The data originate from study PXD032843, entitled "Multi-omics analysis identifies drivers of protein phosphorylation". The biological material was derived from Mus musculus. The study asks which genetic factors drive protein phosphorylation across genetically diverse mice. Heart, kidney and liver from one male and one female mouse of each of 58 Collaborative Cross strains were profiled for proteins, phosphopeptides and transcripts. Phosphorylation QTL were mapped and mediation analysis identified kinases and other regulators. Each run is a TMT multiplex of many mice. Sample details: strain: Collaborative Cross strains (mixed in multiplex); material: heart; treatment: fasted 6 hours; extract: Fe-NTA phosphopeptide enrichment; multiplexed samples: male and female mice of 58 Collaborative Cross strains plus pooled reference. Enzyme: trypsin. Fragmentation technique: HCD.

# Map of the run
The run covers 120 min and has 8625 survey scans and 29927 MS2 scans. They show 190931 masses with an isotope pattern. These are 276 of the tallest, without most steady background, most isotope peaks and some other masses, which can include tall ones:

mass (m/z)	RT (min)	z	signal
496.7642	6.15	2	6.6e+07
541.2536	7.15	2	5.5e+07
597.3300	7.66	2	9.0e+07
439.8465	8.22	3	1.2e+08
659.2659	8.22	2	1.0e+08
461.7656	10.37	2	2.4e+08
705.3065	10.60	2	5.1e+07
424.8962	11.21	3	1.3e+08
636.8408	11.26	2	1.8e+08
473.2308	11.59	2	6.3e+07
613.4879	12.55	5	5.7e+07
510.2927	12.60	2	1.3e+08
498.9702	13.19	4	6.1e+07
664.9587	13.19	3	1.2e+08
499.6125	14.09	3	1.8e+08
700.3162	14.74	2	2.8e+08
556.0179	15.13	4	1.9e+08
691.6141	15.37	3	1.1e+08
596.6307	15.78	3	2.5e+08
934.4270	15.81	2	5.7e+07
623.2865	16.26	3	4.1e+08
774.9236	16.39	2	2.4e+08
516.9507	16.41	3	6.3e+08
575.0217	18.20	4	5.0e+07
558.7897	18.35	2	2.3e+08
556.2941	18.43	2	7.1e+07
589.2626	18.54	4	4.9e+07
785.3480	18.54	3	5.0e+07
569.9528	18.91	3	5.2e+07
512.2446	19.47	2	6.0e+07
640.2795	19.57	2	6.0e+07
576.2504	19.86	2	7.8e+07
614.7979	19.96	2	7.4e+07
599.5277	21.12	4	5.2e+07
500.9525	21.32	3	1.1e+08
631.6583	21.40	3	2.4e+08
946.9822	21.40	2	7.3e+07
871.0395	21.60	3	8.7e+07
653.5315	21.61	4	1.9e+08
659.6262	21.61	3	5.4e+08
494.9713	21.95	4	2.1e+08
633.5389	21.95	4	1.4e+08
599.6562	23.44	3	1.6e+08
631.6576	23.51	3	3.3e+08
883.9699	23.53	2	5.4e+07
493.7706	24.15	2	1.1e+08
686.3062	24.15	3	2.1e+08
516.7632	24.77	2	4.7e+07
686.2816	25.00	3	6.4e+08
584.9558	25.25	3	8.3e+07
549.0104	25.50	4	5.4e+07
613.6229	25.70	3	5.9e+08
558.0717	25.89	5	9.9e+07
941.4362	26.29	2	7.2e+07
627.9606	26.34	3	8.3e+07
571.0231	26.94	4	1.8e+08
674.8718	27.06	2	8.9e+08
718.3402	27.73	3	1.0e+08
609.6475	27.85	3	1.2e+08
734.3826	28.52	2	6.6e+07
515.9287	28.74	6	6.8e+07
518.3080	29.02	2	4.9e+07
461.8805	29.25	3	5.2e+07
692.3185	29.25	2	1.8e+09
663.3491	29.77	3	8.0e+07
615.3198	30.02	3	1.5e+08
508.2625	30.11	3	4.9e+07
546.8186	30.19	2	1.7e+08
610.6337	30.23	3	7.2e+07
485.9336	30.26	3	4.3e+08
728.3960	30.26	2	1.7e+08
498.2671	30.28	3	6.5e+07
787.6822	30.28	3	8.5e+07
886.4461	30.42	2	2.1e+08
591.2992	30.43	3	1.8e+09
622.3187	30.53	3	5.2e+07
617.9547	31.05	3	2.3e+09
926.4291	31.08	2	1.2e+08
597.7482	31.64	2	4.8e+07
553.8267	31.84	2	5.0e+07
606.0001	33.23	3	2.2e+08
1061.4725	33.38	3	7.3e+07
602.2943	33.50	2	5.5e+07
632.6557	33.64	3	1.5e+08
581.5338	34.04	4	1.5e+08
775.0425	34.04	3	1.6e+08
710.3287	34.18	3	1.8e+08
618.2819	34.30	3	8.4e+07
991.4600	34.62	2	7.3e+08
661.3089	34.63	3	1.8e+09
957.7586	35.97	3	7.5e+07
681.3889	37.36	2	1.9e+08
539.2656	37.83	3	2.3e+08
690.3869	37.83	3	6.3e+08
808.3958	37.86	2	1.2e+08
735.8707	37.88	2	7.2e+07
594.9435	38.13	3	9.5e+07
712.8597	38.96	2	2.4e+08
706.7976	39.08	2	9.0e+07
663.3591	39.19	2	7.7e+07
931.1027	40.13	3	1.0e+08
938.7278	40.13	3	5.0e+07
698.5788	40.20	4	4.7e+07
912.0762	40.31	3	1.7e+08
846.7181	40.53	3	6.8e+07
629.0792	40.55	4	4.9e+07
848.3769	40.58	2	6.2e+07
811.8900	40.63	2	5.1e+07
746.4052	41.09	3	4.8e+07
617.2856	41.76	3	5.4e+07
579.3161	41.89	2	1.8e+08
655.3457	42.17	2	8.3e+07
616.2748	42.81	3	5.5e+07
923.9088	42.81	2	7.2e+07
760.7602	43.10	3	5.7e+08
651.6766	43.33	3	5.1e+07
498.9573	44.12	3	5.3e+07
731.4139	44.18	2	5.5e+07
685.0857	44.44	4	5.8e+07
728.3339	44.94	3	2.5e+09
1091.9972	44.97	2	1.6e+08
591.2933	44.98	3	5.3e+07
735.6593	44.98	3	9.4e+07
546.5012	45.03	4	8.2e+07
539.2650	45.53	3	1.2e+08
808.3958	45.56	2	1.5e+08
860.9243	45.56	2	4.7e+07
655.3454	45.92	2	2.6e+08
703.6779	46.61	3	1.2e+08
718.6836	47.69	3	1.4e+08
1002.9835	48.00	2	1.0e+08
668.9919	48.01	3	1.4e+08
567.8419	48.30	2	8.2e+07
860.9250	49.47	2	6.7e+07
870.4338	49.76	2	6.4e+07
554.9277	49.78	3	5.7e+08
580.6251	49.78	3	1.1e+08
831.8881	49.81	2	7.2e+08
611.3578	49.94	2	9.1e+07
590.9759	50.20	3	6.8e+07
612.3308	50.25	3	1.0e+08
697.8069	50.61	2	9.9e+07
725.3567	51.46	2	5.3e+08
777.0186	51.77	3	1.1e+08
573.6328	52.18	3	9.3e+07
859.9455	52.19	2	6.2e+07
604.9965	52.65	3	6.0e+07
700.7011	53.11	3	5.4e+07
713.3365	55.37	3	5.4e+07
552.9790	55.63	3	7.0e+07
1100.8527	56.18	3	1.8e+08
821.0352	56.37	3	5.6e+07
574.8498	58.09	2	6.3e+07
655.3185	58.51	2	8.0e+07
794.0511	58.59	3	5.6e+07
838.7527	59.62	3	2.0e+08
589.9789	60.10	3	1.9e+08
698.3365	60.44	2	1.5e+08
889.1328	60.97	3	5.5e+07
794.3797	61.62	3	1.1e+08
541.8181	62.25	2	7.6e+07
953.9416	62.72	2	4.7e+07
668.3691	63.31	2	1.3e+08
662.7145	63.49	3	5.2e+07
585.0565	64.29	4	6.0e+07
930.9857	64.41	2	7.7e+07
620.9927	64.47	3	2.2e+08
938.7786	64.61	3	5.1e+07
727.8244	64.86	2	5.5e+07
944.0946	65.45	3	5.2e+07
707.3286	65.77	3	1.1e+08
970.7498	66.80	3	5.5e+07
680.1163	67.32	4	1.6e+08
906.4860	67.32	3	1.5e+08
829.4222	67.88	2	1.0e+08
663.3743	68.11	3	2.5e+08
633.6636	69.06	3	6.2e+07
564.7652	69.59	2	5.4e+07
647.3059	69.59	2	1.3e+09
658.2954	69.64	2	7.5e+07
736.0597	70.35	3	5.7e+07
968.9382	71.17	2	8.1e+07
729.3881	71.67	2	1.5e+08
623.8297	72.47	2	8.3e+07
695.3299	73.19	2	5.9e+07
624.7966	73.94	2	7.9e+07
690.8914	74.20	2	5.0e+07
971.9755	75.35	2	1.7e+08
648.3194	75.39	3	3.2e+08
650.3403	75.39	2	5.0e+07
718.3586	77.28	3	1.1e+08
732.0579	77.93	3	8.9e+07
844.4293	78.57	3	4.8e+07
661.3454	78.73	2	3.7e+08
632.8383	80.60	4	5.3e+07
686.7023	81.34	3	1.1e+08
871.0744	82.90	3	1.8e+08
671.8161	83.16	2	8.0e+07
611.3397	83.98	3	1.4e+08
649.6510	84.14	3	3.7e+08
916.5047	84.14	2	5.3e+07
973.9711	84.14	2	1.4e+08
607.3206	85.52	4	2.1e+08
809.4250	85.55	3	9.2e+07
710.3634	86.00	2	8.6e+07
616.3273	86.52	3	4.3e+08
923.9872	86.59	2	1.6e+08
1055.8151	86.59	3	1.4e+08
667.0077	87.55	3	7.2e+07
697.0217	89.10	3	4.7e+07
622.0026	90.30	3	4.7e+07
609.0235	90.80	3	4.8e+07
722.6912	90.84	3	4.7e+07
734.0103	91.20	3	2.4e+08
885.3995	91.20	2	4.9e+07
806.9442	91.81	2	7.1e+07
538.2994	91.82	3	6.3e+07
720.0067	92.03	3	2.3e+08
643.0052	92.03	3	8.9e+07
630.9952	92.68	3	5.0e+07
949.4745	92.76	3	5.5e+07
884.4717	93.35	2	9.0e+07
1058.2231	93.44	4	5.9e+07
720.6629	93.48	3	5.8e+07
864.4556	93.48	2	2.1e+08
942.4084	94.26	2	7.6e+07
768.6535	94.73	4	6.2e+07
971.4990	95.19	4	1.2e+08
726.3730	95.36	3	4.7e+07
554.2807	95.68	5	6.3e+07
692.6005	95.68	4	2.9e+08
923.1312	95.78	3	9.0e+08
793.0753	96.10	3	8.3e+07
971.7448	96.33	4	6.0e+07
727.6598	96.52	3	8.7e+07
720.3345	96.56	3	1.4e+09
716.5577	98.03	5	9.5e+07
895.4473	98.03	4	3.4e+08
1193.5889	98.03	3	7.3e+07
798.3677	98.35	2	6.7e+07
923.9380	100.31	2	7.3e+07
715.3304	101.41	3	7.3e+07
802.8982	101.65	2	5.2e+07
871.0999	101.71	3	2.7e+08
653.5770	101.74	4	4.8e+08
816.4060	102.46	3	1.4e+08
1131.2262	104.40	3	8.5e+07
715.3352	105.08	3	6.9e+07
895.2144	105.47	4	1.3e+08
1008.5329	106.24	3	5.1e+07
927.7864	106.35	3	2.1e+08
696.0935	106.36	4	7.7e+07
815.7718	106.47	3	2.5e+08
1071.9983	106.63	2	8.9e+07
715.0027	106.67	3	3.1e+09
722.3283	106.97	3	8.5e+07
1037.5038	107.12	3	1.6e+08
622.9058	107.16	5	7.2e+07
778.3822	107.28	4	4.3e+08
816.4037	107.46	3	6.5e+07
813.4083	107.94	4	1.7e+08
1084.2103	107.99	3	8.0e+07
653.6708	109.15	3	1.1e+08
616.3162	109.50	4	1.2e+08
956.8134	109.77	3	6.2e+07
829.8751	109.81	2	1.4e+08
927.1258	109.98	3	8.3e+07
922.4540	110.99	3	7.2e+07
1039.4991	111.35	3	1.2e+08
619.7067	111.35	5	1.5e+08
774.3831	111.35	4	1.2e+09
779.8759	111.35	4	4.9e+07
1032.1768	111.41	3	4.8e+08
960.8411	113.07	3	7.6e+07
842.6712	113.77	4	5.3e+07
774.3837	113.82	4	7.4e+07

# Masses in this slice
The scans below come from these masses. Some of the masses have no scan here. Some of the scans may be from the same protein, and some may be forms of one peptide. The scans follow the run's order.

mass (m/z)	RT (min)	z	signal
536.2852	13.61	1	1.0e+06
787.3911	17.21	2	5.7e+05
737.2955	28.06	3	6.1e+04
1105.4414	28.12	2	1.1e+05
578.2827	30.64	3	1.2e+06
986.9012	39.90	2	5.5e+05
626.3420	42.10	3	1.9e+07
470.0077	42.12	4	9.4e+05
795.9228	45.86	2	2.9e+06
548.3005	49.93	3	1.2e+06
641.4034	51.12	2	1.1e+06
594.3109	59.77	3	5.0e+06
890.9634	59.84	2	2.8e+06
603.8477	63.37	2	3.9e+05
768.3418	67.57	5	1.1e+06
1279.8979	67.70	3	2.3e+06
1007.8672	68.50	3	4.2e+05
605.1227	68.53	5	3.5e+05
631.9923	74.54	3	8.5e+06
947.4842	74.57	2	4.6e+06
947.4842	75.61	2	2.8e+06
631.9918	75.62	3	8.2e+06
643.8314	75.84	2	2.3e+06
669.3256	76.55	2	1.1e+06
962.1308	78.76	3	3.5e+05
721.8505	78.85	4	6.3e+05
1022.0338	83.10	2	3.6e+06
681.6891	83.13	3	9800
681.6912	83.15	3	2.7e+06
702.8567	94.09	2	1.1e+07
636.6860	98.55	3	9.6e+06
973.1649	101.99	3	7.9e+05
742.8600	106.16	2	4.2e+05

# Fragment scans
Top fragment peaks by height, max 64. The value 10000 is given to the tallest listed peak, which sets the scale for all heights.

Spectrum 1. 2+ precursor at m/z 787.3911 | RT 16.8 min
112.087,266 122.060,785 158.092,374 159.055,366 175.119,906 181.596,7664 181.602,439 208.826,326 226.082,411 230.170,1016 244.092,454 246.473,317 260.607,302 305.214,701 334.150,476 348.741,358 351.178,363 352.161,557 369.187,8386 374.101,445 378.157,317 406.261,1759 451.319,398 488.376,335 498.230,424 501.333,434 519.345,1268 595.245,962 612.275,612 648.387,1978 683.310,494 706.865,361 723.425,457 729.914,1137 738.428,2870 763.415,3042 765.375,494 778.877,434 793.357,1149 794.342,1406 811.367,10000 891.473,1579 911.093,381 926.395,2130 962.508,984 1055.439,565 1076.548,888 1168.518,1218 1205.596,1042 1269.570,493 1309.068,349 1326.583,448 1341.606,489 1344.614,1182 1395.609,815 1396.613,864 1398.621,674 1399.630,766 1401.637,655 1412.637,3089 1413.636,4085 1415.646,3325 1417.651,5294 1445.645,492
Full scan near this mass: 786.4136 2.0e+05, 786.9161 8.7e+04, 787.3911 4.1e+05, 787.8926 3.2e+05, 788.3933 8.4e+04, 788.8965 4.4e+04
Fragment ions: -
Possible sequences: unidentified

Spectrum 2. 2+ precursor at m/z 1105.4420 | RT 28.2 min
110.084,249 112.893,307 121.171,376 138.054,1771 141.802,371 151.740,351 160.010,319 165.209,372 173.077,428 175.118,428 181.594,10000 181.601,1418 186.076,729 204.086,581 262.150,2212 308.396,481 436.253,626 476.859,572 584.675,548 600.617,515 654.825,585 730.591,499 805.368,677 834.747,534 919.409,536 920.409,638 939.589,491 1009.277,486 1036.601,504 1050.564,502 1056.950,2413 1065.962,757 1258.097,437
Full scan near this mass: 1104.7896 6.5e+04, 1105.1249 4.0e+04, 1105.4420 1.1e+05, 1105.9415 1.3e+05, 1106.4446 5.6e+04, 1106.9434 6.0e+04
Fragment ions: 175.118 -> y1, 262.150 -> y2, 436.253 -> b1, 805.368 -> y7, 919.409 -> y8
Possible sequences:
#1 [TMTpro]-MEEEGS[Phospho]EDNGLEEDSR | 90%

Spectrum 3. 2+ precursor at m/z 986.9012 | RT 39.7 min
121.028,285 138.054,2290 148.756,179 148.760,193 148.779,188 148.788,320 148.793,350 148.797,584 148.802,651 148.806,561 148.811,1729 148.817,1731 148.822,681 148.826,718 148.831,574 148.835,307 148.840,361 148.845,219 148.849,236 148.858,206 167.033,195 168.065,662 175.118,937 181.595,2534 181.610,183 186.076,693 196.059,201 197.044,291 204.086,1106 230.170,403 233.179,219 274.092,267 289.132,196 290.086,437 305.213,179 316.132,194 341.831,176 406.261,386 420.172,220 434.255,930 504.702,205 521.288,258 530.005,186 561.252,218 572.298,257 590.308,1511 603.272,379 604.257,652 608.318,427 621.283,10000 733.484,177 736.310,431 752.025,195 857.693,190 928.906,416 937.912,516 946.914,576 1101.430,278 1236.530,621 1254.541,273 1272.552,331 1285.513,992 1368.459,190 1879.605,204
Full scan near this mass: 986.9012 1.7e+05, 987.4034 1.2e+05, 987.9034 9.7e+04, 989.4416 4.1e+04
Fragment ions: 175.118 -> y1, 289.132 -> y2-NH3, 305.213 -> tag ion, 316.132 -> internal PSM, 406.261 -> a1, 420.172 -> y3-NH3, 434.255 -> b1, 521.288 -> b2, 590.308 -> b3-H3PO4, 603.272 -> y5-H2O, 604.257 -> y5-NH3, 621.283 -> y5, 736.310 -> y6, 937.912 -> precursor-H3PO4++, 1101.430 -> y9, 1254.541 -> b9-H3PO4, 1285.513 -> y11
Possible sequences:
#1 [TMTpro]-ESS[Phospho]PSSYDDPSMMR | 90%
#2 [TMTpro]-ESSPS[Phospho]SYDDPSMMR | 10%
The site of the modification is ambiguous.

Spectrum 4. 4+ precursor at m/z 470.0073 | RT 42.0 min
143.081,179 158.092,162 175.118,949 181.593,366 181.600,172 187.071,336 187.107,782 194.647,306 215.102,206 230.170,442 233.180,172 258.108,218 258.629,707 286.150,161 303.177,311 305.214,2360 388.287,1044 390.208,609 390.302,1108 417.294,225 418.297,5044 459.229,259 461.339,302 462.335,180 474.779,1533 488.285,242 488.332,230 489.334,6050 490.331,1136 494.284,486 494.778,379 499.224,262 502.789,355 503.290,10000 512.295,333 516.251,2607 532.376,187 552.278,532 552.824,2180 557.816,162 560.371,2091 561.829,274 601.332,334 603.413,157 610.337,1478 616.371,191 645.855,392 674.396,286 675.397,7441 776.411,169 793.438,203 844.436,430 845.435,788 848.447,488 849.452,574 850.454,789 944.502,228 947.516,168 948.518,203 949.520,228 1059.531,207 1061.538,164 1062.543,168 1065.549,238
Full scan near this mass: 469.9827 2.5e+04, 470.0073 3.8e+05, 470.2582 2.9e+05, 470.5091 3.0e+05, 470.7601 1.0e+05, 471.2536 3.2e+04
Fragment ions: 143.081 -> internal AA, 158.092 -> y1-NH3, 175.118 -> y1, 187.071 -> internal AD, 187.107 -> internal DV-CO, 215.102 -> internal DV, 258.108 -> internal AAD, 258.629 -> y5-H3PO4++, 286.150 -> y2-NH3, 303.177 -> y2, 305.214 -> tag ion, 390.208 -> y3, 390.302 -> a1, 418.297 -> b1, 459.229 -> y4-H3PO4, 461.339 -> a2, 462.335 -> internal GK[TMTpro]-CO, 474.779 -> y6-H3PO4++, 489.334 -> b2, 490.331 -> internal GK[TMTpro], 503.290 -> y7-H3PO4++, 516.251 -> y5-H3PO4, 532.376 -> a3, 552.278 -> y7++, 552.824 -> y8-H3PO4++, 560.371 -> b3, 610.337 -> y9-H3PO4++, 645.855 -> y10-H3PO4++, 675.397 -> b4
Possible sequences:
#1 [TMTpro]-LAADVGK[TMTpro]GS[Phospho]SQR | 95%

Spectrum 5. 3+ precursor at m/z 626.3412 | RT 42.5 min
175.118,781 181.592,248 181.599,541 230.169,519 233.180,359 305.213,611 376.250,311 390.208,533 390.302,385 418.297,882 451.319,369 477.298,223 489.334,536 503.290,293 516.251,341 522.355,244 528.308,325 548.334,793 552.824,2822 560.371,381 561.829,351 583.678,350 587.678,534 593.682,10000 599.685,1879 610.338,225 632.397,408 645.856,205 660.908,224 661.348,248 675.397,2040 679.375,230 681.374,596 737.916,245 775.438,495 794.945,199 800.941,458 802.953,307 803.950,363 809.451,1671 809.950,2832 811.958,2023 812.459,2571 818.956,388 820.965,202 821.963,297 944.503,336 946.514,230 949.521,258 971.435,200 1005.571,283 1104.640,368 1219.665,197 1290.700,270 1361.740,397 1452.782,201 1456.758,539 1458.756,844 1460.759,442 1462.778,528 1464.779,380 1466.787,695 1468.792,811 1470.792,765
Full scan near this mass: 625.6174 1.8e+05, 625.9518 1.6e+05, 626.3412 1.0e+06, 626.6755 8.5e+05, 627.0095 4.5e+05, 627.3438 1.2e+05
The same neutral mass as scan 4, in a different charge state and at about the same time. Recurring here: scan 4's b1, b2, b3, b4, y1 and y3.
Fragment ions: 175.118 -> y1, 305.213 -> tag ion, 390.208 -> y3, 390.302 -> a1, 418.297 -> b1, 489.334 -> b2, 503.290 -> y7-H3PO4++, 516.251 -> y5-H3PO4, 552.824 -> y8-H3PO4++, 560.371 -> b3, 593.682 -> precursor-H3PO4+++, 610.338 -> y9-H3PO4++, 632.397 -> b7++, 645.856 -> y10-H3PO4++, 660.908 -> b8++, 675.397 -> b4, 681.374 -> y11-H3PO4++, 1005.571 -> y7-H3PO4, 1104.640 -> y8-H3PO4, 1219.665 -> y9-H3PO4, 1290.700 -> y10-H3PO4, 1361.740 -> y11-H3PO4, 1470.792 -> b9-NH3
Possible sequences:
#1 [TMTpro]-LAADVGK[TMTpro]GS[Phospho]SQR | 95%

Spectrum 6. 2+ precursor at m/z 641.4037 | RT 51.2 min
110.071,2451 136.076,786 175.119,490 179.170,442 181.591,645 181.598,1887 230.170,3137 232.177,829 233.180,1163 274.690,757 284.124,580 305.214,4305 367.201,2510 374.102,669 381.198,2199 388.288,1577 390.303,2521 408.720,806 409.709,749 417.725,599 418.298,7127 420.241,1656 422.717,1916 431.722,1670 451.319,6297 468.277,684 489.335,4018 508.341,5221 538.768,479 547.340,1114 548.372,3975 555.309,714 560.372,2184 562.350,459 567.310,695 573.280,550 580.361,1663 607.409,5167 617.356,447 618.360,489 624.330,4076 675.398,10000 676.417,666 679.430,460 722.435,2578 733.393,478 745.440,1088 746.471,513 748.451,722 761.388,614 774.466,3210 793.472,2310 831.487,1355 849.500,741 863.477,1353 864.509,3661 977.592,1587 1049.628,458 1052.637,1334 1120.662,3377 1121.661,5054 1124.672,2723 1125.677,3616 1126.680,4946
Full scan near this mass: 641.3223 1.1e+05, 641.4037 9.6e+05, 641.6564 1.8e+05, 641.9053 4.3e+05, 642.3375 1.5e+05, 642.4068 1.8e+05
Compared with scan 4, the neutral mass is about 595.21 Da lighter. Recurring here: scan 4's b1, b2, b3 and b4.
Fragment ions: 305.214 -> tag ion, 390.303 -> a1, 418.298 -> b1, 451.319 -> y1, 489.335 -> b2, 508.341 -> y2, 560.372 -> b3, 607.409 -> y3, 675.398 -> b4, 722.435 -> y4, 746.471 -> a5, 774.466 -> b5, 793.472 -> y5, 831.487 -> b6, 864.509 -> y6
Possible sequences:
#1 [TMTpro]-LAADVGK[TMTpro] | 99%

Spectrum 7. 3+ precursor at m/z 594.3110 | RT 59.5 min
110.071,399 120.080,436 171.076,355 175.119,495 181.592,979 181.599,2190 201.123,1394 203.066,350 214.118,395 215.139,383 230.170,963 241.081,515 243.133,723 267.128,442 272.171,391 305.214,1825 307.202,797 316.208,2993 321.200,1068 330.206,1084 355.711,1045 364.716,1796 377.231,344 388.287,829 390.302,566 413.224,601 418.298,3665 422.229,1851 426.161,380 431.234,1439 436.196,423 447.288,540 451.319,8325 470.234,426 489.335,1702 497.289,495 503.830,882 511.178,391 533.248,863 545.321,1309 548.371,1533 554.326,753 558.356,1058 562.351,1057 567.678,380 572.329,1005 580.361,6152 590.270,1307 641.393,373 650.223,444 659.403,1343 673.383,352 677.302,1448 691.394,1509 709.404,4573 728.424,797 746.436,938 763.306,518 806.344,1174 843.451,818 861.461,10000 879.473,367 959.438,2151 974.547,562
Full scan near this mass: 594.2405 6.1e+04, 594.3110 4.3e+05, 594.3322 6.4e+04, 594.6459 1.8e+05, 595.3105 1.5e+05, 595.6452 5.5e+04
Fragment ions: 203.066 -> internal SD, 215.139 -> internal IE-CO, 243.133 -> internal IE, 305.214 -> tag ion, 390.302 -> a1, 418.298 -> b1, 451.319 -> y1, 489.335 -> b2, 558.356 -> b3-H3PO4, 562.351 -> y2-H2O, 580.361 -> y2, 659.403 -> b4-H3PO4, 691.394 -> y3-H2O, 709.404 -> y3, 746.436 -> b5-H3PO4, 861.461 -> b6-H3PO4, 959.438 -> b6, 974.547 -> b7-H3PO4
Possible sequences:
#1 [TMTpro]-LAS[Phospho]TSDIEEK[TMTpro] | 85%
#2 [TMTpro]-LAST[Phospho]SDIEEK[TMTpro] | 10%
The site of the modification is ambiguous.

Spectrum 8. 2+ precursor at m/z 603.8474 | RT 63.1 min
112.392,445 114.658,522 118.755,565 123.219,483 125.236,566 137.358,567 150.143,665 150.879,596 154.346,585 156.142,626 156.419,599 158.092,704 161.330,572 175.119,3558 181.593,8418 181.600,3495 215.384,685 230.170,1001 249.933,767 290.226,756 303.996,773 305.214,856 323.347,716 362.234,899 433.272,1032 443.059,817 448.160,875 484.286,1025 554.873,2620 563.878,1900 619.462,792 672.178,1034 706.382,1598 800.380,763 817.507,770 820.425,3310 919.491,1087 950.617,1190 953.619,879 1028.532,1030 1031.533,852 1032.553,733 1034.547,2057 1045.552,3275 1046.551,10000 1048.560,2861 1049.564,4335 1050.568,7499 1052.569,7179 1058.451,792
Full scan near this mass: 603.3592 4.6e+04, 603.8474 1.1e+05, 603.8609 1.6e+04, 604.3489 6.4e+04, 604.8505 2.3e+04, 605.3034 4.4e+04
Fragment ions: 158.092 -> y1-NH3, 175.119 -> y1, 305.214 -> tag ion, 362.234 -> b1, 433.272 -> b2, 484.286 -> y4-NH3, 706.382 -> b4, 820.425 -> b5, 919.491 -> b6
Possible sequences:
#1 [TMTpro]-GAWSNVLR | 90%

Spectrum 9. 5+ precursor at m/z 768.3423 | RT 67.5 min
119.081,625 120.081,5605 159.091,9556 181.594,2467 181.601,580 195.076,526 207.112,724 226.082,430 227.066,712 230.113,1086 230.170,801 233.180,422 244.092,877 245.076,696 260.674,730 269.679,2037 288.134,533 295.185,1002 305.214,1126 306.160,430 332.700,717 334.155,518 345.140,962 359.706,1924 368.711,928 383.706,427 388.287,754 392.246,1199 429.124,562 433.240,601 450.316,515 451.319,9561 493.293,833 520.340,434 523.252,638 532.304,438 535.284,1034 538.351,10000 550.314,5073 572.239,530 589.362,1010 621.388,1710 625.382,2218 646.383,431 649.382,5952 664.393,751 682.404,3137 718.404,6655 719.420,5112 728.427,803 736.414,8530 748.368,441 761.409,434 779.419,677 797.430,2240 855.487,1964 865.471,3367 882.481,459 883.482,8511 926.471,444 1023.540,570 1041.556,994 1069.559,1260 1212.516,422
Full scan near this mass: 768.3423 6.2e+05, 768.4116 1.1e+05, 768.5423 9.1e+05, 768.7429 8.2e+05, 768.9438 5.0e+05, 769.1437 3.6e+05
Fragment ions: 120.081 -> immonium F, 159.091 -> immonium W, 227.066 -> internal DE-H2O, 230.113 -> internal TQ, 244.092 -> internal QD, 245.076 -> internal DE, 260.674 -> y2-H2O++, 269.679 -> y2++, 288.134 -> internal WT, 305.214 -> tag ion, 306.160 -> internal FW-CO, 332.700 -> y4-H2O++, 334.155 -> internal FW, 345.140 -> internal TQD, 392.246 -> b1, 451.319 -> y1, 493.293 -> b2, 520.340 -> y2-H2O, 532.304 -> b3-H2O, 538.351 -> y2, 550.314 -> b3, 621.388 -> a4, 625.382 -> y3, 649.382 -> b4, 664.393 -> y4-H2O, 682.404 -> y4, 718.404 -> b5-H2O, 736.414 -> b5, 748.368 -> y11-H3PO4++, 779.419 -> y5-H2O, 797.430 -> y5, 855.487 -> a6, 865.471 -> b6-H2O, 883.482 -> b6, 926.471 -> y6, 1069.559 -> b7
Possible sequences:
#1 [TMTpro]-STGVSFWTQDSDENEQERQS[Phospho]DTEDGSSK[TMTpro] | 50%
#2 [TMTpro]-STGVSFWTQDSDENEQERQSDT[Phospho]EDGSSK[TMTpro] | 25%
#3 [TMTpro]-STGVSFWTQDS[Phospho]DENEQERQSDTEDGSSK[TMTpro] | 20%
#4 [TMTpro]-STGVSFWT[Phospho]QDSDENEQERQSDTEDGSSK[TMTpro] | 5%
The site of the modification is ambiguous.

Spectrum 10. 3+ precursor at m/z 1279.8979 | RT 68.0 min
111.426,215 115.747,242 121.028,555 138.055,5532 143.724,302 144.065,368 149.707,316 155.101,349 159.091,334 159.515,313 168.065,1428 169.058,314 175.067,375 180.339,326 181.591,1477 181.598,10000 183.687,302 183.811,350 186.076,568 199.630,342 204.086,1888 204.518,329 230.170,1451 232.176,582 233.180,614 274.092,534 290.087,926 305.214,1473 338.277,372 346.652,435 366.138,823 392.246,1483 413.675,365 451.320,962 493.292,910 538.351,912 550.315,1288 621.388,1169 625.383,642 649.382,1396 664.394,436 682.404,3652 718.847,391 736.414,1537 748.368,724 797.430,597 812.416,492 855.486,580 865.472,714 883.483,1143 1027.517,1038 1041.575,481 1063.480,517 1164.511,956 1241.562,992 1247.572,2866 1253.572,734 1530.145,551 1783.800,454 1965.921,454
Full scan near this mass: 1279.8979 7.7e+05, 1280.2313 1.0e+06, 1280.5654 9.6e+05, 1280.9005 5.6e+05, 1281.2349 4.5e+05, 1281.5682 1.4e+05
Fragment ions: 159.091 -> immonium W, 305.214 -> tag ion, 392.246 -> b1, 451.320 -> y1, 493.292 -> b2, 538.351 -> y2, 550.315 -> b3, 621.388 -> a4, 625.383 -> y3, 649.382 -> b4, 664.394 -> y4-H2O, 682.404 -> y4, 736.414 -> b5, 748.368 -> y11-H3PO4++, 797.430 -> y5, 855.486 -> a6, 865.472 -> b6-H2O, 883.483 -> b6, 1027.517 -> y7
Possible sequences:
#1 [TMTpro]-STGVSFWTQDSDENEQERQS[Phospho]DTEDGSSK[TMTpro] | 40%
#2 [TMTpro]-STGVSFWT[Phospho]QDSDENEQERQSDTEDGSSK[TMTpro] | 25%
#3 [TMTpro]-STGVSFWTQDS[Phospho]DENEQERQSDTEDGSSK[TMTpro] | 25%
The site of the modification is ambiguous.

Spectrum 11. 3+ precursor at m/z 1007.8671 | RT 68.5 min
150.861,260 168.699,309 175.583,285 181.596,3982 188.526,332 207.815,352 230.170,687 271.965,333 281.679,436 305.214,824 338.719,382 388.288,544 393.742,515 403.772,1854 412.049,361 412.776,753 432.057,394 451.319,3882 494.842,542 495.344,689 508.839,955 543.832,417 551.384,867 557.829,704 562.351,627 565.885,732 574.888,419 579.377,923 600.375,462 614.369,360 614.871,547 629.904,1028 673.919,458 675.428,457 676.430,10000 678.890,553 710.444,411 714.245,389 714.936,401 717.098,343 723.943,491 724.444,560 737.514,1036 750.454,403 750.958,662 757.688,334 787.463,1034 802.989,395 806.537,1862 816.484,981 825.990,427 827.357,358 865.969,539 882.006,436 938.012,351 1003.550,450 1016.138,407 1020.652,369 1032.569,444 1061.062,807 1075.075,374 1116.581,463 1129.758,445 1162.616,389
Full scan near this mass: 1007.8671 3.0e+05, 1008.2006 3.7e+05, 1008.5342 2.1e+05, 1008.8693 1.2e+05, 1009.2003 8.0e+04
Fragment ions: 281.679 -> y2-NH3++, 305.214 -> tag ion, 338.719 -> y3++, 403.772 -> b2-H3PO4++, 451.319 -> y1, 508.839 -> b4-H3PO4++, 557.829 -> b4++, 562.351 -> y2-NH3, 579.377 -> y2, 614.369 -> b5++, 629.904 -> b6-H3PO4++, 676.430 -> y3, 678.890 -> b6++, 723.943 -> b8-H3PO4++, 724.444 -> b8-H3PO4++ isotope, 737.514 -> b1, 787.463 -> y4-NH3, 806.537 -> b2-H3PO4, 816.484 -> b10-H3PO4++, 882.006 -> b11-H3PO4++, 1003.550 -> b13-H3PO4++, 1032.569 -> y6, 1129.758 -> b5-H3PO4
Possible sequences:
#1 [TMTpro]-K[TMTpro]S[Phospho]PLIESTANMENNQPQK[TMTpro] | 99%

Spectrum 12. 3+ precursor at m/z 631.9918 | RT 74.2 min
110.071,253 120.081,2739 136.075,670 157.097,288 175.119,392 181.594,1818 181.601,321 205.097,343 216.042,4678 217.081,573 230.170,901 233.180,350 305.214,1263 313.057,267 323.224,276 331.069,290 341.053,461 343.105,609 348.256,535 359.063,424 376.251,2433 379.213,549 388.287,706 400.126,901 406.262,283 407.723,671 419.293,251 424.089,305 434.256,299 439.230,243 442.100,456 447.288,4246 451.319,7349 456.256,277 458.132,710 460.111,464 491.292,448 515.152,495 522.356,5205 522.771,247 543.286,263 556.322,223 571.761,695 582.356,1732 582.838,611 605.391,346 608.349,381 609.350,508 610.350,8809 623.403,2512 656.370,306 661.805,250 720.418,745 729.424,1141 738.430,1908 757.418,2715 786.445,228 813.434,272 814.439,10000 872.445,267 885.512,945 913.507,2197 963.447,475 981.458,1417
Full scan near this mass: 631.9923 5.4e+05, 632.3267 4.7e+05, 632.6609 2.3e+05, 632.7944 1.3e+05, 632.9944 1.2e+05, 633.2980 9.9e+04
Fragment ions: 120.081 -> immonium F, 136.075 -> immonium Y, 157.097 -> internal GV, 205.097 -> internal FG, 216.042 -> immonium Y(ph), 217.081 -> internal DT, 305.214 -> tag ion, 331.069 -> internal Y[Phospho]D-CO, 343.105 -> internal VY[Phospho], 348.256 -> a1, 359.063 -> internal Y[Phospho]D, 376.251 -> b1, 400.126 -> internal GVY[Phospho], 419.293 -> a2, 442.100 -> internal Y[Phospho]DT-H2O, 447.288 -> b2, 451.319 -> y1, 458.132 -> internal VY[Phospho]D, 460.111 -> internal Y[Phospho]DT, 515.152 -> internal GVY[Phospho]D, 522.356 -> y2, 582.356 -> a3, 605.391 -> y3-H2O, 610.350 -> b3, 623.403 -> y3, 720.418 -> y4-H2O, 729.424 -> a4, 738.430 -> y4, 757.418 -> b4, 786.445 -> a5, 814.439 -> b5, 885.512 -> a6, 913.507 -> b6, 963.447 -> y5-H2O, 981.458 -> y5
Possible sequences:
#1 [TMTpro]-AAYFGVY[Phospho]DTAK[TMTpro] | 99%

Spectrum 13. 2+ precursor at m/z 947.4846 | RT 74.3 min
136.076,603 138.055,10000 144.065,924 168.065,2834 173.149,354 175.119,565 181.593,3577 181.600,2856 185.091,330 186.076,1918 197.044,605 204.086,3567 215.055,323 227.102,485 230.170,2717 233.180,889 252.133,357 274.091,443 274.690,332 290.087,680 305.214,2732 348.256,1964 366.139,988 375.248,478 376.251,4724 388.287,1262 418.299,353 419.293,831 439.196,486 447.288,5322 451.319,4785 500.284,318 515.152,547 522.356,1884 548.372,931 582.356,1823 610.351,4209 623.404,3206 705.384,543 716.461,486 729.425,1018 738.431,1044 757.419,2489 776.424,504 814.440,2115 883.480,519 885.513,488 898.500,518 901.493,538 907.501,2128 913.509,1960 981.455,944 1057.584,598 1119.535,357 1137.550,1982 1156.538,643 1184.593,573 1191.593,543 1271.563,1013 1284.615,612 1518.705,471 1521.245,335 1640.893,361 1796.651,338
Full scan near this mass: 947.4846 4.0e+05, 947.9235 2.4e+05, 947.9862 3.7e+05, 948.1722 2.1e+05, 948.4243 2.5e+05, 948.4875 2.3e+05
Same neutral mass as scan 12, in a different charge state and at about the same time. Recurring here: that scan's b4, b5, b6, y1, y2, y3, y4 and y5.
Fragment ions: 136.076 -> immonium Y, 305.214 -> tag ion, 348.256 -> a1, 376.251 -> b1, 419.293 -> a2, 439.196 -> internal AYFG, 447.288 -> b2, 451.319 -> y1, 515.152 -> internal GVY[Phospho]D, 522.356 -> y2, 582.356 -> a3, 610.351 -> b3, 623.404 -> y3, 729.425 -> a4, 738.431 -> y4, 757.419 -> b4, 814.440 -> b5, 885.513 -> a6, 898.500 -> precursor-H3PO4++, 913.509 -> b6, 981.455 -> y5, 1119.535 -> y7-H2O, 1137.550 -> y7, 1156.538 -> b7, 1271.563 -> b8, 1284.615 -> y8, 1518.705 -> y10
Possible sequences:
#1 [TMTpro]-AAYFGVY[Phospho]DTAK[TMTpro] | 99%

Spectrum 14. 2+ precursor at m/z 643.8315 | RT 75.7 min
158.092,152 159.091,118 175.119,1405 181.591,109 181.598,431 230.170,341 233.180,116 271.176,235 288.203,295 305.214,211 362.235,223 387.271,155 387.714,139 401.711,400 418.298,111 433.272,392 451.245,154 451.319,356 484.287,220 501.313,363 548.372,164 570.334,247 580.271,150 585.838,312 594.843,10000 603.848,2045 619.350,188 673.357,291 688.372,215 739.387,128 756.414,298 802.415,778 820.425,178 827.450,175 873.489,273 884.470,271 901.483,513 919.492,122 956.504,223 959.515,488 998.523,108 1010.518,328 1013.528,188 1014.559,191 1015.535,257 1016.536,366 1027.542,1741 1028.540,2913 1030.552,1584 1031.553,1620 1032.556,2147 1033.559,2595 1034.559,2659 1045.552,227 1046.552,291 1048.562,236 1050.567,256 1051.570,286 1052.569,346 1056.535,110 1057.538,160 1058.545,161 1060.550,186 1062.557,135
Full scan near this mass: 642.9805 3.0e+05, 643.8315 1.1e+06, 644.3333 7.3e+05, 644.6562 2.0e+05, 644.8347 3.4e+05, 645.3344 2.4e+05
Relative to scan 8, this peptide measures about 79.97 Da heavier. The peaks in common include that scan's b1, b2 and y1.
Fragment ions: 158.092 -> y1-NH3, 159.091 -> immonium W, 175.119 -> y1, 271.176 -> y2-NH3, 288.203 -> y2, 305.214 -> tag ion, 362.235 -> b1, 387.271 -> y3, 433.272 -> b2, 484.287 -> y4-NH3, 501.313 -> y4, 570.334 -> y5-H3PO4, 594.843 -> precursor-H3PO4++, 619.350 -> b3, 688.372 -> b4-H3PO4, 756.414 -> y6-H3PO4, 802.415 -> b5-H3PO4, 827.450 -> y7-H3PO4, 901.483 -> b6-H3PO4, 1014.559 -> b7-H3PO4
Possible sequences:
#1 [TMTpro]-GAWS[Phospho]NVLR | 99%

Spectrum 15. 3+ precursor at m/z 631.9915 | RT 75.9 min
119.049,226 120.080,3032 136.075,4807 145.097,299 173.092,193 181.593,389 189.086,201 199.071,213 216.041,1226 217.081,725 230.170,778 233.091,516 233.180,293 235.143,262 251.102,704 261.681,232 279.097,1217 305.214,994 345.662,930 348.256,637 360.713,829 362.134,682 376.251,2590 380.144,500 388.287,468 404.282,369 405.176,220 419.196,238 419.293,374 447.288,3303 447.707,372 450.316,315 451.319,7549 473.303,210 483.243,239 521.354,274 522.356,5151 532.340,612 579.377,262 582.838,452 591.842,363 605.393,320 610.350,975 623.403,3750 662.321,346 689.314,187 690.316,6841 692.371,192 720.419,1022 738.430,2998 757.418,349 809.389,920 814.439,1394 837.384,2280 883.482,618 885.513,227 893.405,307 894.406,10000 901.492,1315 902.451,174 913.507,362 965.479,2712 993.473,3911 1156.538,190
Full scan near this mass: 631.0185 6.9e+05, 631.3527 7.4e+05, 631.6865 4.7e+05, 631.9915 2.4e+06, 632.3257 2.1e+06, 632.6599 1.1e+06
Same precursor as scan 12, but 2 min later. A modification may sit on another residue here, which would move the fragments between the two sites. The peaks in common include that scan's b1, b2, y1, y2, y3 and y4.
Fragment ions: 120.080 -> immonium F, 136.075 -> immonium Y, 145.097 -> internal TA-CO, 173.092 -> internal TA, 189.086 -> internal DT-CO, 199.071 -> internal DT-H2O, 216.041 -> immonium Y(ph), 217.081 -> internal DT, 251.102 -> internal YD-CO, 261.681 -> y2++, 279.097 -> internal YD, 305.214 -> tag ion, 348.256 -> a1, 360.713 -> y4-H2O++, 362.134 -> internal YDT-H2O, 376.251 -> b1, 380.144 -> internal YDT, 419.293 -> a2, 447.288 -> b2, 451.319 -> y1, 522.356 -> y2, 605.393 -> y3-H2O, 623.403 -> y3, 662.321 -> a3, 690.316 -> b3, 720.419 -> y4-H2O, 738.430 -> y4, 809.389 -> a4, 837.384 -> b4, 883.482 -> y5-H2O, 894.406 -> b5, 901.492 -> y5, 965.479 -> a6, 993.473 -> b6, 1156.538 -> b7
Possible sequences:
#1 [TMTpro]-AAY[Phospho]FGVYDTAK[TMTpro] | 99%

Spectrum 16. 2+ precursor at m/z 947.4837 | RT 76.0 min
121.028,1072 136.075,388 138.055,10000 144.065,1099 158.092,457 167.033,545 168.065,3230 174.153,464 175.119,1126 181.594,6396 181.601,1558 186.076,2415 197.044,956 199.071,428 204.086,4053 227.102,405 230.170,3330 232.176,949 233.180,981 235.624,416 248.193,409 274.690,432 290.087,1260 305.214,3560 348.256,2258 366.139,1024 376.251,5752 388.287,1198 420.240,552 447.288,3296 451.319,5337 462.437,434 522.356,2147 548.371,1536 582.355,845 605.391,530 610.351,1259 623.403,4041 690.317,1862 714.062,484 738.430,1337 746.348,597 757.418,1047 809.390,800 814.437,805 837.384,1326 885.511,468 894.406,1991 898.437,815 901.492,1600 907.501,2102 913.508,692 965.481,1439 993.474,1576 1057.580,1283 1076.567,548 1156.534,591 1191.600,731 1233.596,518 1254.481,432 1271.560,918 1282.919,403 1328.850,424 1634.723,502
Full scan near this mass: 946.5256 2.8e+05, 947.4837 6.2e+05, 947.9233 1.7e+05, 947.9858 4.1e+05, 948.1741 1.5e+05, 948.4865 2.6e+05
The same neutral mass as scan 15, at another charge and at about the same time. Shared peaks include scan 15's b5, b6, b7, y1, y2, y3, y4 and y5.
Fragment ions: 136.075 -> immonium Y, 305.214 -> tag ion, 348.256 -> a1, 376.251 -> b1, 447.288 -> b2, 451.319 -> y1, 522.356 -> y2, 605.391 -> y3-H2O, 623.403 -> y3, 690.317 -> b3, 738.430 -> y4, 809.390 -> a4, 837.384 -> b4, 894.406 -> b5, 901.492 -> y5, 965.481 -> a6, 993.474 -> b6, 1057.580 -> y7, 1156.534 -> b7, 1271.560 -> b8
Possible sequences:
#1 [TMTpro]-AAY[Phospho]FGVYDTAK[TMTpro] | 99%

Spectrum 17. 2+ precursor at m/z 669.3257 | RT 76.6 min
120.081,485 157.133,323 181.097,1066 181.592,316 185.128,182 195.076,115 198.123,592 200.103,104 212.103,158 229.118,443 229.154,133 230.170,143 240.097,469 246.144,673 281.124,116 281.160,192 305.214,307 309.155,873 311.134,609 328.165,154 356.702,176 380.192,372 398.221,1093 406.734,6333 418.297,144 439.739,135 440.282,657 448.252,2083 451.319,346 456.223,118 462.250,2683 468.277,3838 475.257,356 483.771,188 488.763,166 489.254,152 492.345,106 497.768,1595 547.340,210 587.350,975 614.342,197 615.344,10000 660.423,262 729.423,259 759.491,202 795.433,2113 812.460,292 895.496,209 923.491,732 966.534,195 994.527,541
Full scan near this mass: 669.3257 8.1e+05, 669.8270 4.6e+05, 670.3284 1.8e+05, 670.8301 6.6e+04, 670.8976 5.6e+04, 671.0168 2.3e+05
Fragment ions: 120.081 -> immonium F, 157.133 -> internal AL-CO, 185.128 -> internal AL, 200.103 -> internal QA, 229.118 -> y2-NH3, 246.144 -> y2, 305.214 -> tag ion, 440.282 -> a1, 468.277 -> b1, 587.350 -> a2, 615.344 -> b2, 795.433 -> b4-H3PO4, 923.491 -> b5-H3PO4, 994.527 -> b6-H3PO4
Possible sequences:
#1 [TMTpro]-YFPT[Phospho]QALN | 99%

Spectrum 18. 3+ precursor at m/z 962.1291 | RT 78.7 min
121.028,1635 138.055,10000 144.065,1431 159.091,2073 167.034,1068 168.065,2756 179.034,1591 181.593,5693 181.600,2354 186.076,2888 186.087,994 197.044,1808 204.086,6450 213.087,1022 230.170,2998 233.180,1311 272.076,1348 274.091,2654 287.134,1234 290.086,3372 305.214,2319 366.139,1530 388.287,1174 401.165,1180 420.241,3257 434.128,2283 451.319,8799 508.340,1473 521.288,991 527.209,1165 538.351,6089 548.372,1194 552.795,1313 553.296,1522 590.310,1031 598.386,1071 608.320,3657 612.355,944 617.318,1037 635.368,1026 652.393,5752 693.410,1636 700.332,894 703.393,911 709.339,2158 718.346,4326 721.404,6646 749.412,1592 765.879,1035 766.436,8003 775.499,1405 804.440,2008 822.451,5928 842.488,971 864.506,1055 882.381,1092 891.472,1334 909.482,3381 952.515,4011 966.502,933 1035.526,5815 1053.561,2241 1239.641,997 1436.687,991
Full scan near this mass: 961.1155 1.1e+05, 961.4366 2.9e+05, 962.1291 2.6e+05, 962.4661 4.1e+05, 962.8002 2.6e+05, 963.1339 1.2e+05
Fragment ions: 159.091 -> immonium W, 186.087 -> internal GQ, 287.134 -> internal GQT, 305.214 -> tag ion, 401.165 -> internal PTSD, 420.241 -> b1, 451.319 -> y1, 521.288 -> b2, 538.351 -> y2, 590.310 -> b3-H2O, 608.320 -> b3, 635.368 -> y3-NH3, 652.393 -> y3, 693.410 -> a4, 703.393 -> b4-H2O, 721.404 -> b4, 749.412 -> y4-NH3, 766.436 -> y4, 804.440 -> b5-H2O, 822.451 -> b5, 891.472 -> b6-H2O, 909.482 -> b6, 952.515 -> y5, 966.502 -> b7, 1035.526 -> b8-H3PO4, 1053.561 -> y6
Possible sequences:
#1 [TMTpro]-DTSLTSGS[Phospho]PTSDLGQTWNNSK[TMTpro] | 95%

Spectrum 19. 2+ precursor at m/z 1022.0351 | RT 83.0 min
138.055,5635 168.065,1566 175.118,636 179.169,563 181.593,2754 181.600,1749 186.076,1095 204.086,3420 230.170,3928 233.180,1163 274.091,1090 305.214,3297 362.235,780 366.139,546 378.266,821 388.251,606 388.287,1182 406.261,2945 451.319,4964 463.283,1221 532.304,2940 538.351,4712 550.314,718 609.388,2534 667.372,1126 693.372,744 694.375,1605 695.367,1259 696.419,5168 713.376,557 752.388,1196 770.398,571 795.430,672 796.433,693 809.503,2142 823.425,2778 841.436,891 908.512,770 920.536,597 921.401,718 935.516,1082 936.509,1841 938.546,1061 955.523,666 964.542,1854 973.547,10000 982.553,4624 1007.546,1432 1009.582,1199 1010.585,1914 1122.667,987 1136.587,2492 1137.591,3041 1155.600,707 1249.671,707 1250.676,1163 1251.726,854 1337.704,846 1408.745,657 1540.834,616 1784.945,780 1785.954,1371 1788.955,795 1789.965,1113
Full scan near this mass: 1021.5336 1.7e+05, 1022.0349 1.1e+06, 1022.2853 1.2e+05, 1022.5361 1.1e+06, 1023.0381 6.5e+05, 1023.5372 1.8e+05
Fragment ions: 305.214 -> tag ion, 378.266 -> a1, 406.261 -> b1, 451.319 -> y1, 463.283 -> b2, 532.304 -> b3-H3PO4, 538.351 -> y2, 609.388 -> y3, 695.367 -> b4-H3PO4, 696.419 -> y4, 752.388 -> b5-H3PO4, 809.503 -> y5, 823.425 -> b6-H3PO4, 920.536 -> y6-H2O, 921.401 -> b6, 936.509 -> b7-H3PO4, 938.546 -> y6, 1007.546 -> b8-H3PO4, 1009.582 -> y7, 1122.667 -> y8, 1136.587 -> b9-H3PO4, 1137.591 -> b9-H3PO4 isotope, 1249.671 -> b10-H3PO4
Possible sequences:
#1 [TMTpro]-TGS[Phospho]YGALAEISASK[TMTpro] | 99%

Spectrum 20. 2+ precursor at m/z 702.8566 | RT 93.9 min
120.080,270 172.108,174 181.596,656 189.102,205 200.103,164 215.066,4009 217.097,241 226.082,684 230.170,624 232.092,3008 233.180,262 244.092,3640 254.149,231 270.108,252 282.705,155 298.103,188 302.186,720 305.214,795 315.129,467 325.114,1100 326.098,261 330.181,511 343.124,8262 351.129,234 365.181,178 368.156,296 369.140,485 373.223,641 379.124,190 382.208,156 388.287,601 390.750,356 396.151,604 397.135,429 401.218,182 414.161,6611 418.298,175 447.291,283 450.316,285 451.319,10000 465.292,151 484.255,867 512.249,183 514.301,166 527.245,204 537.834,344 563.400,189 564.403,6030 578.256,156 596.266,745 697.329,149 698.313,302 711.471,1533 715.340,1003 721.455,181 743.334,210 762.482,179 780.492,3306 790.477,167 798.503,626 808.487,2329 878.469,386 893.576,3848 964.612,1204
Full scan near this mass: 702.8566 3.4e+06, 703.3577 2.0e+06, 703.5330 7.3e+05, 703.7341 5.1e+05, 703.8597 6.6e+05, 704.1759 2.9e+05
Fragment ions: 120.080 -> immonium F, 172.108 -> internal QA-CO, 200.103 -> internal QA, 215.066 -> b2, 244.092 -> internal DQ, 305.214 -> tag ion, 315.129 -> a3, 325.114 -> b3-H2O, 326.098 -> b3-NH3, 343.124 -> b3, 390.750 -> y4-H3PO4++, 396.151 -> b4-H2O, 397.135 -> b4-NH3, 414.161 -> b4, 447.291 -> y5-H3PO4++, 451.319 -> y1, 527.245 -> b5, 564.403 -> y2, 596.266 -> b6-H3PO4, 711.471 -> y3, 743.334 -> b7-H3PO4, 780.492 -> y4-H3PO4, 878.469 -> y4, 893.576 -> y5-H3PO4, 964.612 -> y6-H3PO4
Possible sequences:
#1 [Acetyl]-GDQALS[Phospho]FLK[TMTpro] | 99%

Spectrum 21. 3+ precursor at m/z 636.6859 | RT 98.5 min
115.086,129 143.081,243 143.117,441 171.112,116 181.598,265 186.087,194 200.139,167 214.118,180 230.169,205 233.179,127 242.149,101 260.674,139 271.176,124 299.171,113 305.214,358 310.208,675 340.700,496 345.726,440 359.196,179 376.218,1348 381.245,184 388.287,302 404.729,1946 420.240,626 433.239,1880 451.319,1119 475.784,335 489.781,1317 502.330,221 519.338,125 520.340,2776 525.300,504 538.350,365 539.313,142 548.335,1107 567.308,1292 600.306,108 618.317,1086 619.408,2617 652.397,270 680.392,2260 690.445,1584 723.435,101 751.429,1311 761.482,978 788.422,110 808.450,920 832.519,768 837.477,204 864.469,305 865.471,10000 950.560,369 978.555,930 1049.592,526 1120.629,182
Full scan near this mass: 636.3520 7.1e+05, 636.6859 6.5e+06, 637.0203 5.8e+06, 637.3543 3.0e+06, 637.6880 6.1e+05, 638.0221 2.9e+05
Fragment ions: 115.086 -> internal AA-CO, 143.081 -> internal AA, 143.117 -> internal GI-CO, 171.112 -> internal GI, 186.087 -> internal AGG, 214.118 -> internal AAA, 242.149 -> internal LAG, 260.674 -> y2-H3PO4++, 299.171 -> internal LAGG, 305.214 -> tag ion, 310.208 -> y3-H3PO4++, 345.726 -> y4-H3PO4++, 359.196 -> y3++, 381.245 -> y5-H3PO4++, 420.240 -> b1, 451.319 -> y1, 520.340 -> y2-H3PO4, 539.313 -> a2, 567.308 -> b2, 600.306 -> y2-H2O, 618.317 -> y2, 619.408 -> y3-H3PO4, 652.397 -> a3, 680.392 -> b3, 690.445 -> y4-H3PO4, 723.435 -> a4, 751.429 -> b4, 761.482 -> y5-H3PO4, 788.422 -> y4, 808.450 -> b5, 832.519 -> y6-H3PO4, 837.477 -> a6, 865.471 -> b6, 950.560 -> a7, 978.555 -> b7, 1049.592 -> b8, 1120.629 -> b9
Possible sequences:
#1 [TMTpro]-DFLAGGIAAAVS[Phospho]K[TMTpro] | 99%

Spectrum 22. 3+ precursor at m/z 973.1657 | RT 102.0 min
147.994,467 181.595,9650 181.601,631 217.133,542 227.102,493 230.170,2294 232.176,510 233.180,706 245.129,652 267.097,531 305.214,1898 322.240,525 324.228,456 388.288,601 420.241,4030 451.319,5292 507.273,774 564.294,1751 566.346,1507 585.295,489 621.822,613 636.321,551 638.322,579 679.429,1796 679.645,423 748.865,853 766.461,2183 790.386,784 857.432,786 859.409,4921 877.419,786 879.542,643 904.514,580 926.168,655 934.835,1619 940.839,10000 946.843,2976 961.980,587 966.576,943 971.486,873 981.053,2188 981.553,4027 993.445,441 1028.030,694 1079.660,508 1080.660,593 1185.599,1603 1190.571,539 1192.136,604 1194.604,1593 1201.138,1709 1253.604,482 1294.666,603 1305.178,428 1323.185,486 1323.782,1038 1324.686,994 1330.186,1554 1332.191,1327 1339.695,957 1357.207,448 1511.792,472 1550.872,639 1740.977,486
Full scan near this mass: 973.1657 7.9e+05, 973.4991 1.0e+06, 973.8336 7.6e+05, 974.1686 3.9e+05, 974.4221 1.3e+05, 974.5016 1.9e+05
Fragment ions: 305.214 -> tag ion, 420.241 -> b1, 451.319 -> y1, 507.273 -> b2, 564.294 -> b3, 566.346 -> y2, 585.295 -> b9-H3PO4++, 638.322 -> internal PGRTPE, 679.429 -> y3, 748.865 -> b12-H3PO4++, 766.461 -> y4, 790.386 -> b5, 859.409 -> b6-H3PO4, 879.542 -> y5, 966.576 -> y6, 981.053 -> y15++, 981.553 -> y15++ isotope, 1079.660 -> y7, 1080.660 -> y7 isotope, 1323.782 -> y9
Possible sequences:
#1 [TMTpro]-DSGPES[Phospho]PGRTPEPFLSLSLDK[TMTpro] | 98%

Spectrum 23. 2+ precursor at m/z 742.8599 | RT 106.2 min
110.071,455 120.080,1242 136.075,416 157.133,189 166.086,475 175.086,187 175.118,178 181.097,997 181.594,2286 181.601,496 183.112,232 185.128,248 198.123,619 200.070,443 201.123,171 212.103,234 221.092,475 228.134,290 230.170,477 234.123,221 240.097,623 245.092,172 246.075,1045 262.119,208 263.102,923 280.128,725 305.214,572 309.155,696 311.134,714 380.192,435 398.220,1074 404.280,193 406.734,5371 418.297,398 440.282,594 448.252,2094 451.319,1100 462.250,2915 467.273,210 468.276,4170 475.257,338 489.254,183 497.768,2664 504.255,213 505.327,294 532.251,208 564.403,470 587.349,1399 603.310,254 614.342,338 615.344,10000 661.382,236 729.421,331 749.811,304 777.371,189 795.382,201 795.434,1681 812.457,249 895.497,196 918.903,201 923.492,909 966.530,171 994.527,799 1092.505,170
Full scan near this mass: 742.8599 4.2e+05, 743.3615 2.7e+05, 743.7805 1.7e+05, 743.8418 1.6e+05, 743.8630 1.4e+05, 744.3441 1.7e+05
Fragment ions: 120.080 -> immonium F, 136.075 -> immonium Y, 157.133 -> internal AL-CO, 166.086 -> y1, 185.128 -> internal AL, 228.134 -> internal LN, 262.119 -> y2-H2O, 263.102 -> y2-NH3, 280.128 -> y2, 305.214 -> tag ion, 440.282 -> a1, 468.276 -> b1, 587.349 -> a2, 615.344 -> b2, 795.434 -> b4-H3PO4, 923.492 -> b5-H3PO4, 994.527 -> b6-H3PO4, 1092.505 -> b6
Possible sequences:
#1 [TMTpro]-YFPT[Phospho]QALNF | 99%

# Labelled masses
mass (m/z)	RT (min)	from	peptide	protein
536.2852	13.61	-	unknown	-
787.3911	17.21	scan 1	unknown	-
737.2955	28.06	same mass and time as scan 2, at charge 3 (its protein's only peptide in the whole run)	[TMTpro]-MEEEGS[Phospho]EDNGLEEDSR	Safb2 (rests on one peptide)
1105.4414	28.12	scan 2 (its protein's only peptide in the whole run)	[TMTpro]-MEEEGS[Phospho]EDNGLEEDSR	Safb2 (rests on one peptide)
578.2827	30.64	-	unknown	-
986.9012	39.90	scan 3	[TMTpro]-ESS[Phospho]PSSYDDPSMMR (site uncertain)	Prune2
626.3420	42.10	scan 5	[TMTpro]-LAADVGK[TMTpro]GS[Phospho]SQR	Slc25a4
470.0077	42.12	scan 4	[TMTpro]-LAADVGK[TMTpro]GS[Phospho]SQR	Slc25a4
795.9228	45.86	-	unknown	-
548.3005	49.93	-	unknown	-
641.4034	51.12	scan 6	[TMTpro]-LAADVGK[TMTpro]	Slc25a4 (or a close relative)
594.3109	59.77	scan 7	[TMTpro]-LAS[Phospho]TSDIEEK[TMTpro] (site uncertain)	Ppp1r12a
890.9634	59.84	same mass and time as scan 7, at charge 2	[TMTpro]-LAS[Phospho]TSDIEEK[TMTpro] (site uncertain)	Ppp1r12a
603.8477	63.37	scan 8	[TMTpro]-GAWSNVLR	Slc25a4 (or a close relative)
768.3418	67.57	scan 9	[TMTpro]-STGVSFWTQDSDENEQERQS[Phospho]DTEDGSSK[TMTpro] (site uncertain)	Ppp1r12a
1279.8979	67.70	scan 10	[TMTpro]-STGVSFWTQDSDENEQERQS[Phospho]DTEDGSSK[TMTpro] (site uncertain)	Ppp1r12a
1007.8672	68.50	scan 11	[TMTpro]-K[TMTpro]S[Phospho]PLIESTANMENNQPQK[TMTpro]	Ppp1r12a
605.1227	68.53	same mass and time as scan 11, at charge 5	[TMTpro]-K[TMTpro]S[Phospho]PLIESTANMENNQPQK[TMTpro]	Ppp1r12a
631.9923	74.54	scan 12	[TMTpro]-AAYFGVY[Phospho]DTAK[TMTpro]	Slc25a4
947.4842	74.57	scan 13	[TMTpro]-AAYFGVY[Phospho]DTAK[TMTpro]	Slc25a4
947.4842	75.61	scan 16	[TMTpro]-AAY[Phospho]FGVYDTAK[TMTpro]	Slc25a4
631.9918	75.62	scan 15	[TMTpro]-AAY[Phospho]FGVYDTAK[TMTpro]	Slc25a4
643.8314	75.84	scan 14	[TMTpro]-GAWS[Phospho]NVLR	Slc25a4 (or a close relative)
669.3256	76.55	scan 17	[TMTpro]-YFPT[Phospho]QALN	Slc25a4 (or a close relative)
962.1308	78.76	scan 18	[TMTpro]-DTSLTSGS[Phospho]PTSDLGQTWNNSK[TMTpro]	Prune2
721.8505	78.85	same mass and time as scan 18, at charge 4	[TMTpro]-DTSLTSGS[Phospho]PTSDLGQTWNNSK[TMTpro]	Prune2
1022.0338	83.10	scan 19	[TMTpro]-TGS[Phospho]YGALAEISASK[TMTpro]	Ppp1r12a
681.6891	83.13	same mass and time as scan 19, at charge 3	[TMTpro]-TGS[Phospho]YGALAEISASK[TMTpro]	Ppp1r12a
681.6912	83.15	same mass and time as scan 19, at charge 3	[TMTpro]-TGS[Phospho]YGALAEISASK[TMTpro]	Ppp1r12a
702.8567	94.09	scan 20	[Acetyl]-GDQALS[Phospho]FLK[TMTpro]	Slc25a4
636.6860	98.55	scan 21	[TMTpro]-DFLAGGIAAAVS[Phospho]K[TMTpro]	Slc25a4
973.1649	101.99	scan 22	[TMTpro]-DSGPES[Phospho]PGRTPEPFLSLSLDK[TMTpro]	Prune2
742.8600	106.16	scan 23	[TMTpro]-YFPT[Phospho]QALNF	Slc25a4 (or a close relative)

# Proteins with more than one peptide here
- Scans 3, 18 and 22: 3 peptides of Protein prune homolog 2 (Prune2, Q52KR3). These scans cover residues 871-891, 1070-1083 and 2633-2653 of its 3084 residues.
- Scans 4, 5, 6, 8, 12, 13, 14, 15, 16, 17, 20, 21 and 23: 8 peptides of ADP/ATP translocase 1 (Slc25a4, P48962). These scans cover residues 2-23, 81-89, 141-152, 189-199 and 273-280 of its 298 residues. 4 of the peptides could also come from a close relative.
- Scans 7, 9, 10, 11 and 19: 4 peptides of Protein phosphatase 1 regulatory subunit 12A (Ppp1r12a, Q9DBR7). These scans cover residues 298-315, 443-456, 505-514 and 851-878 of its 1029 residues.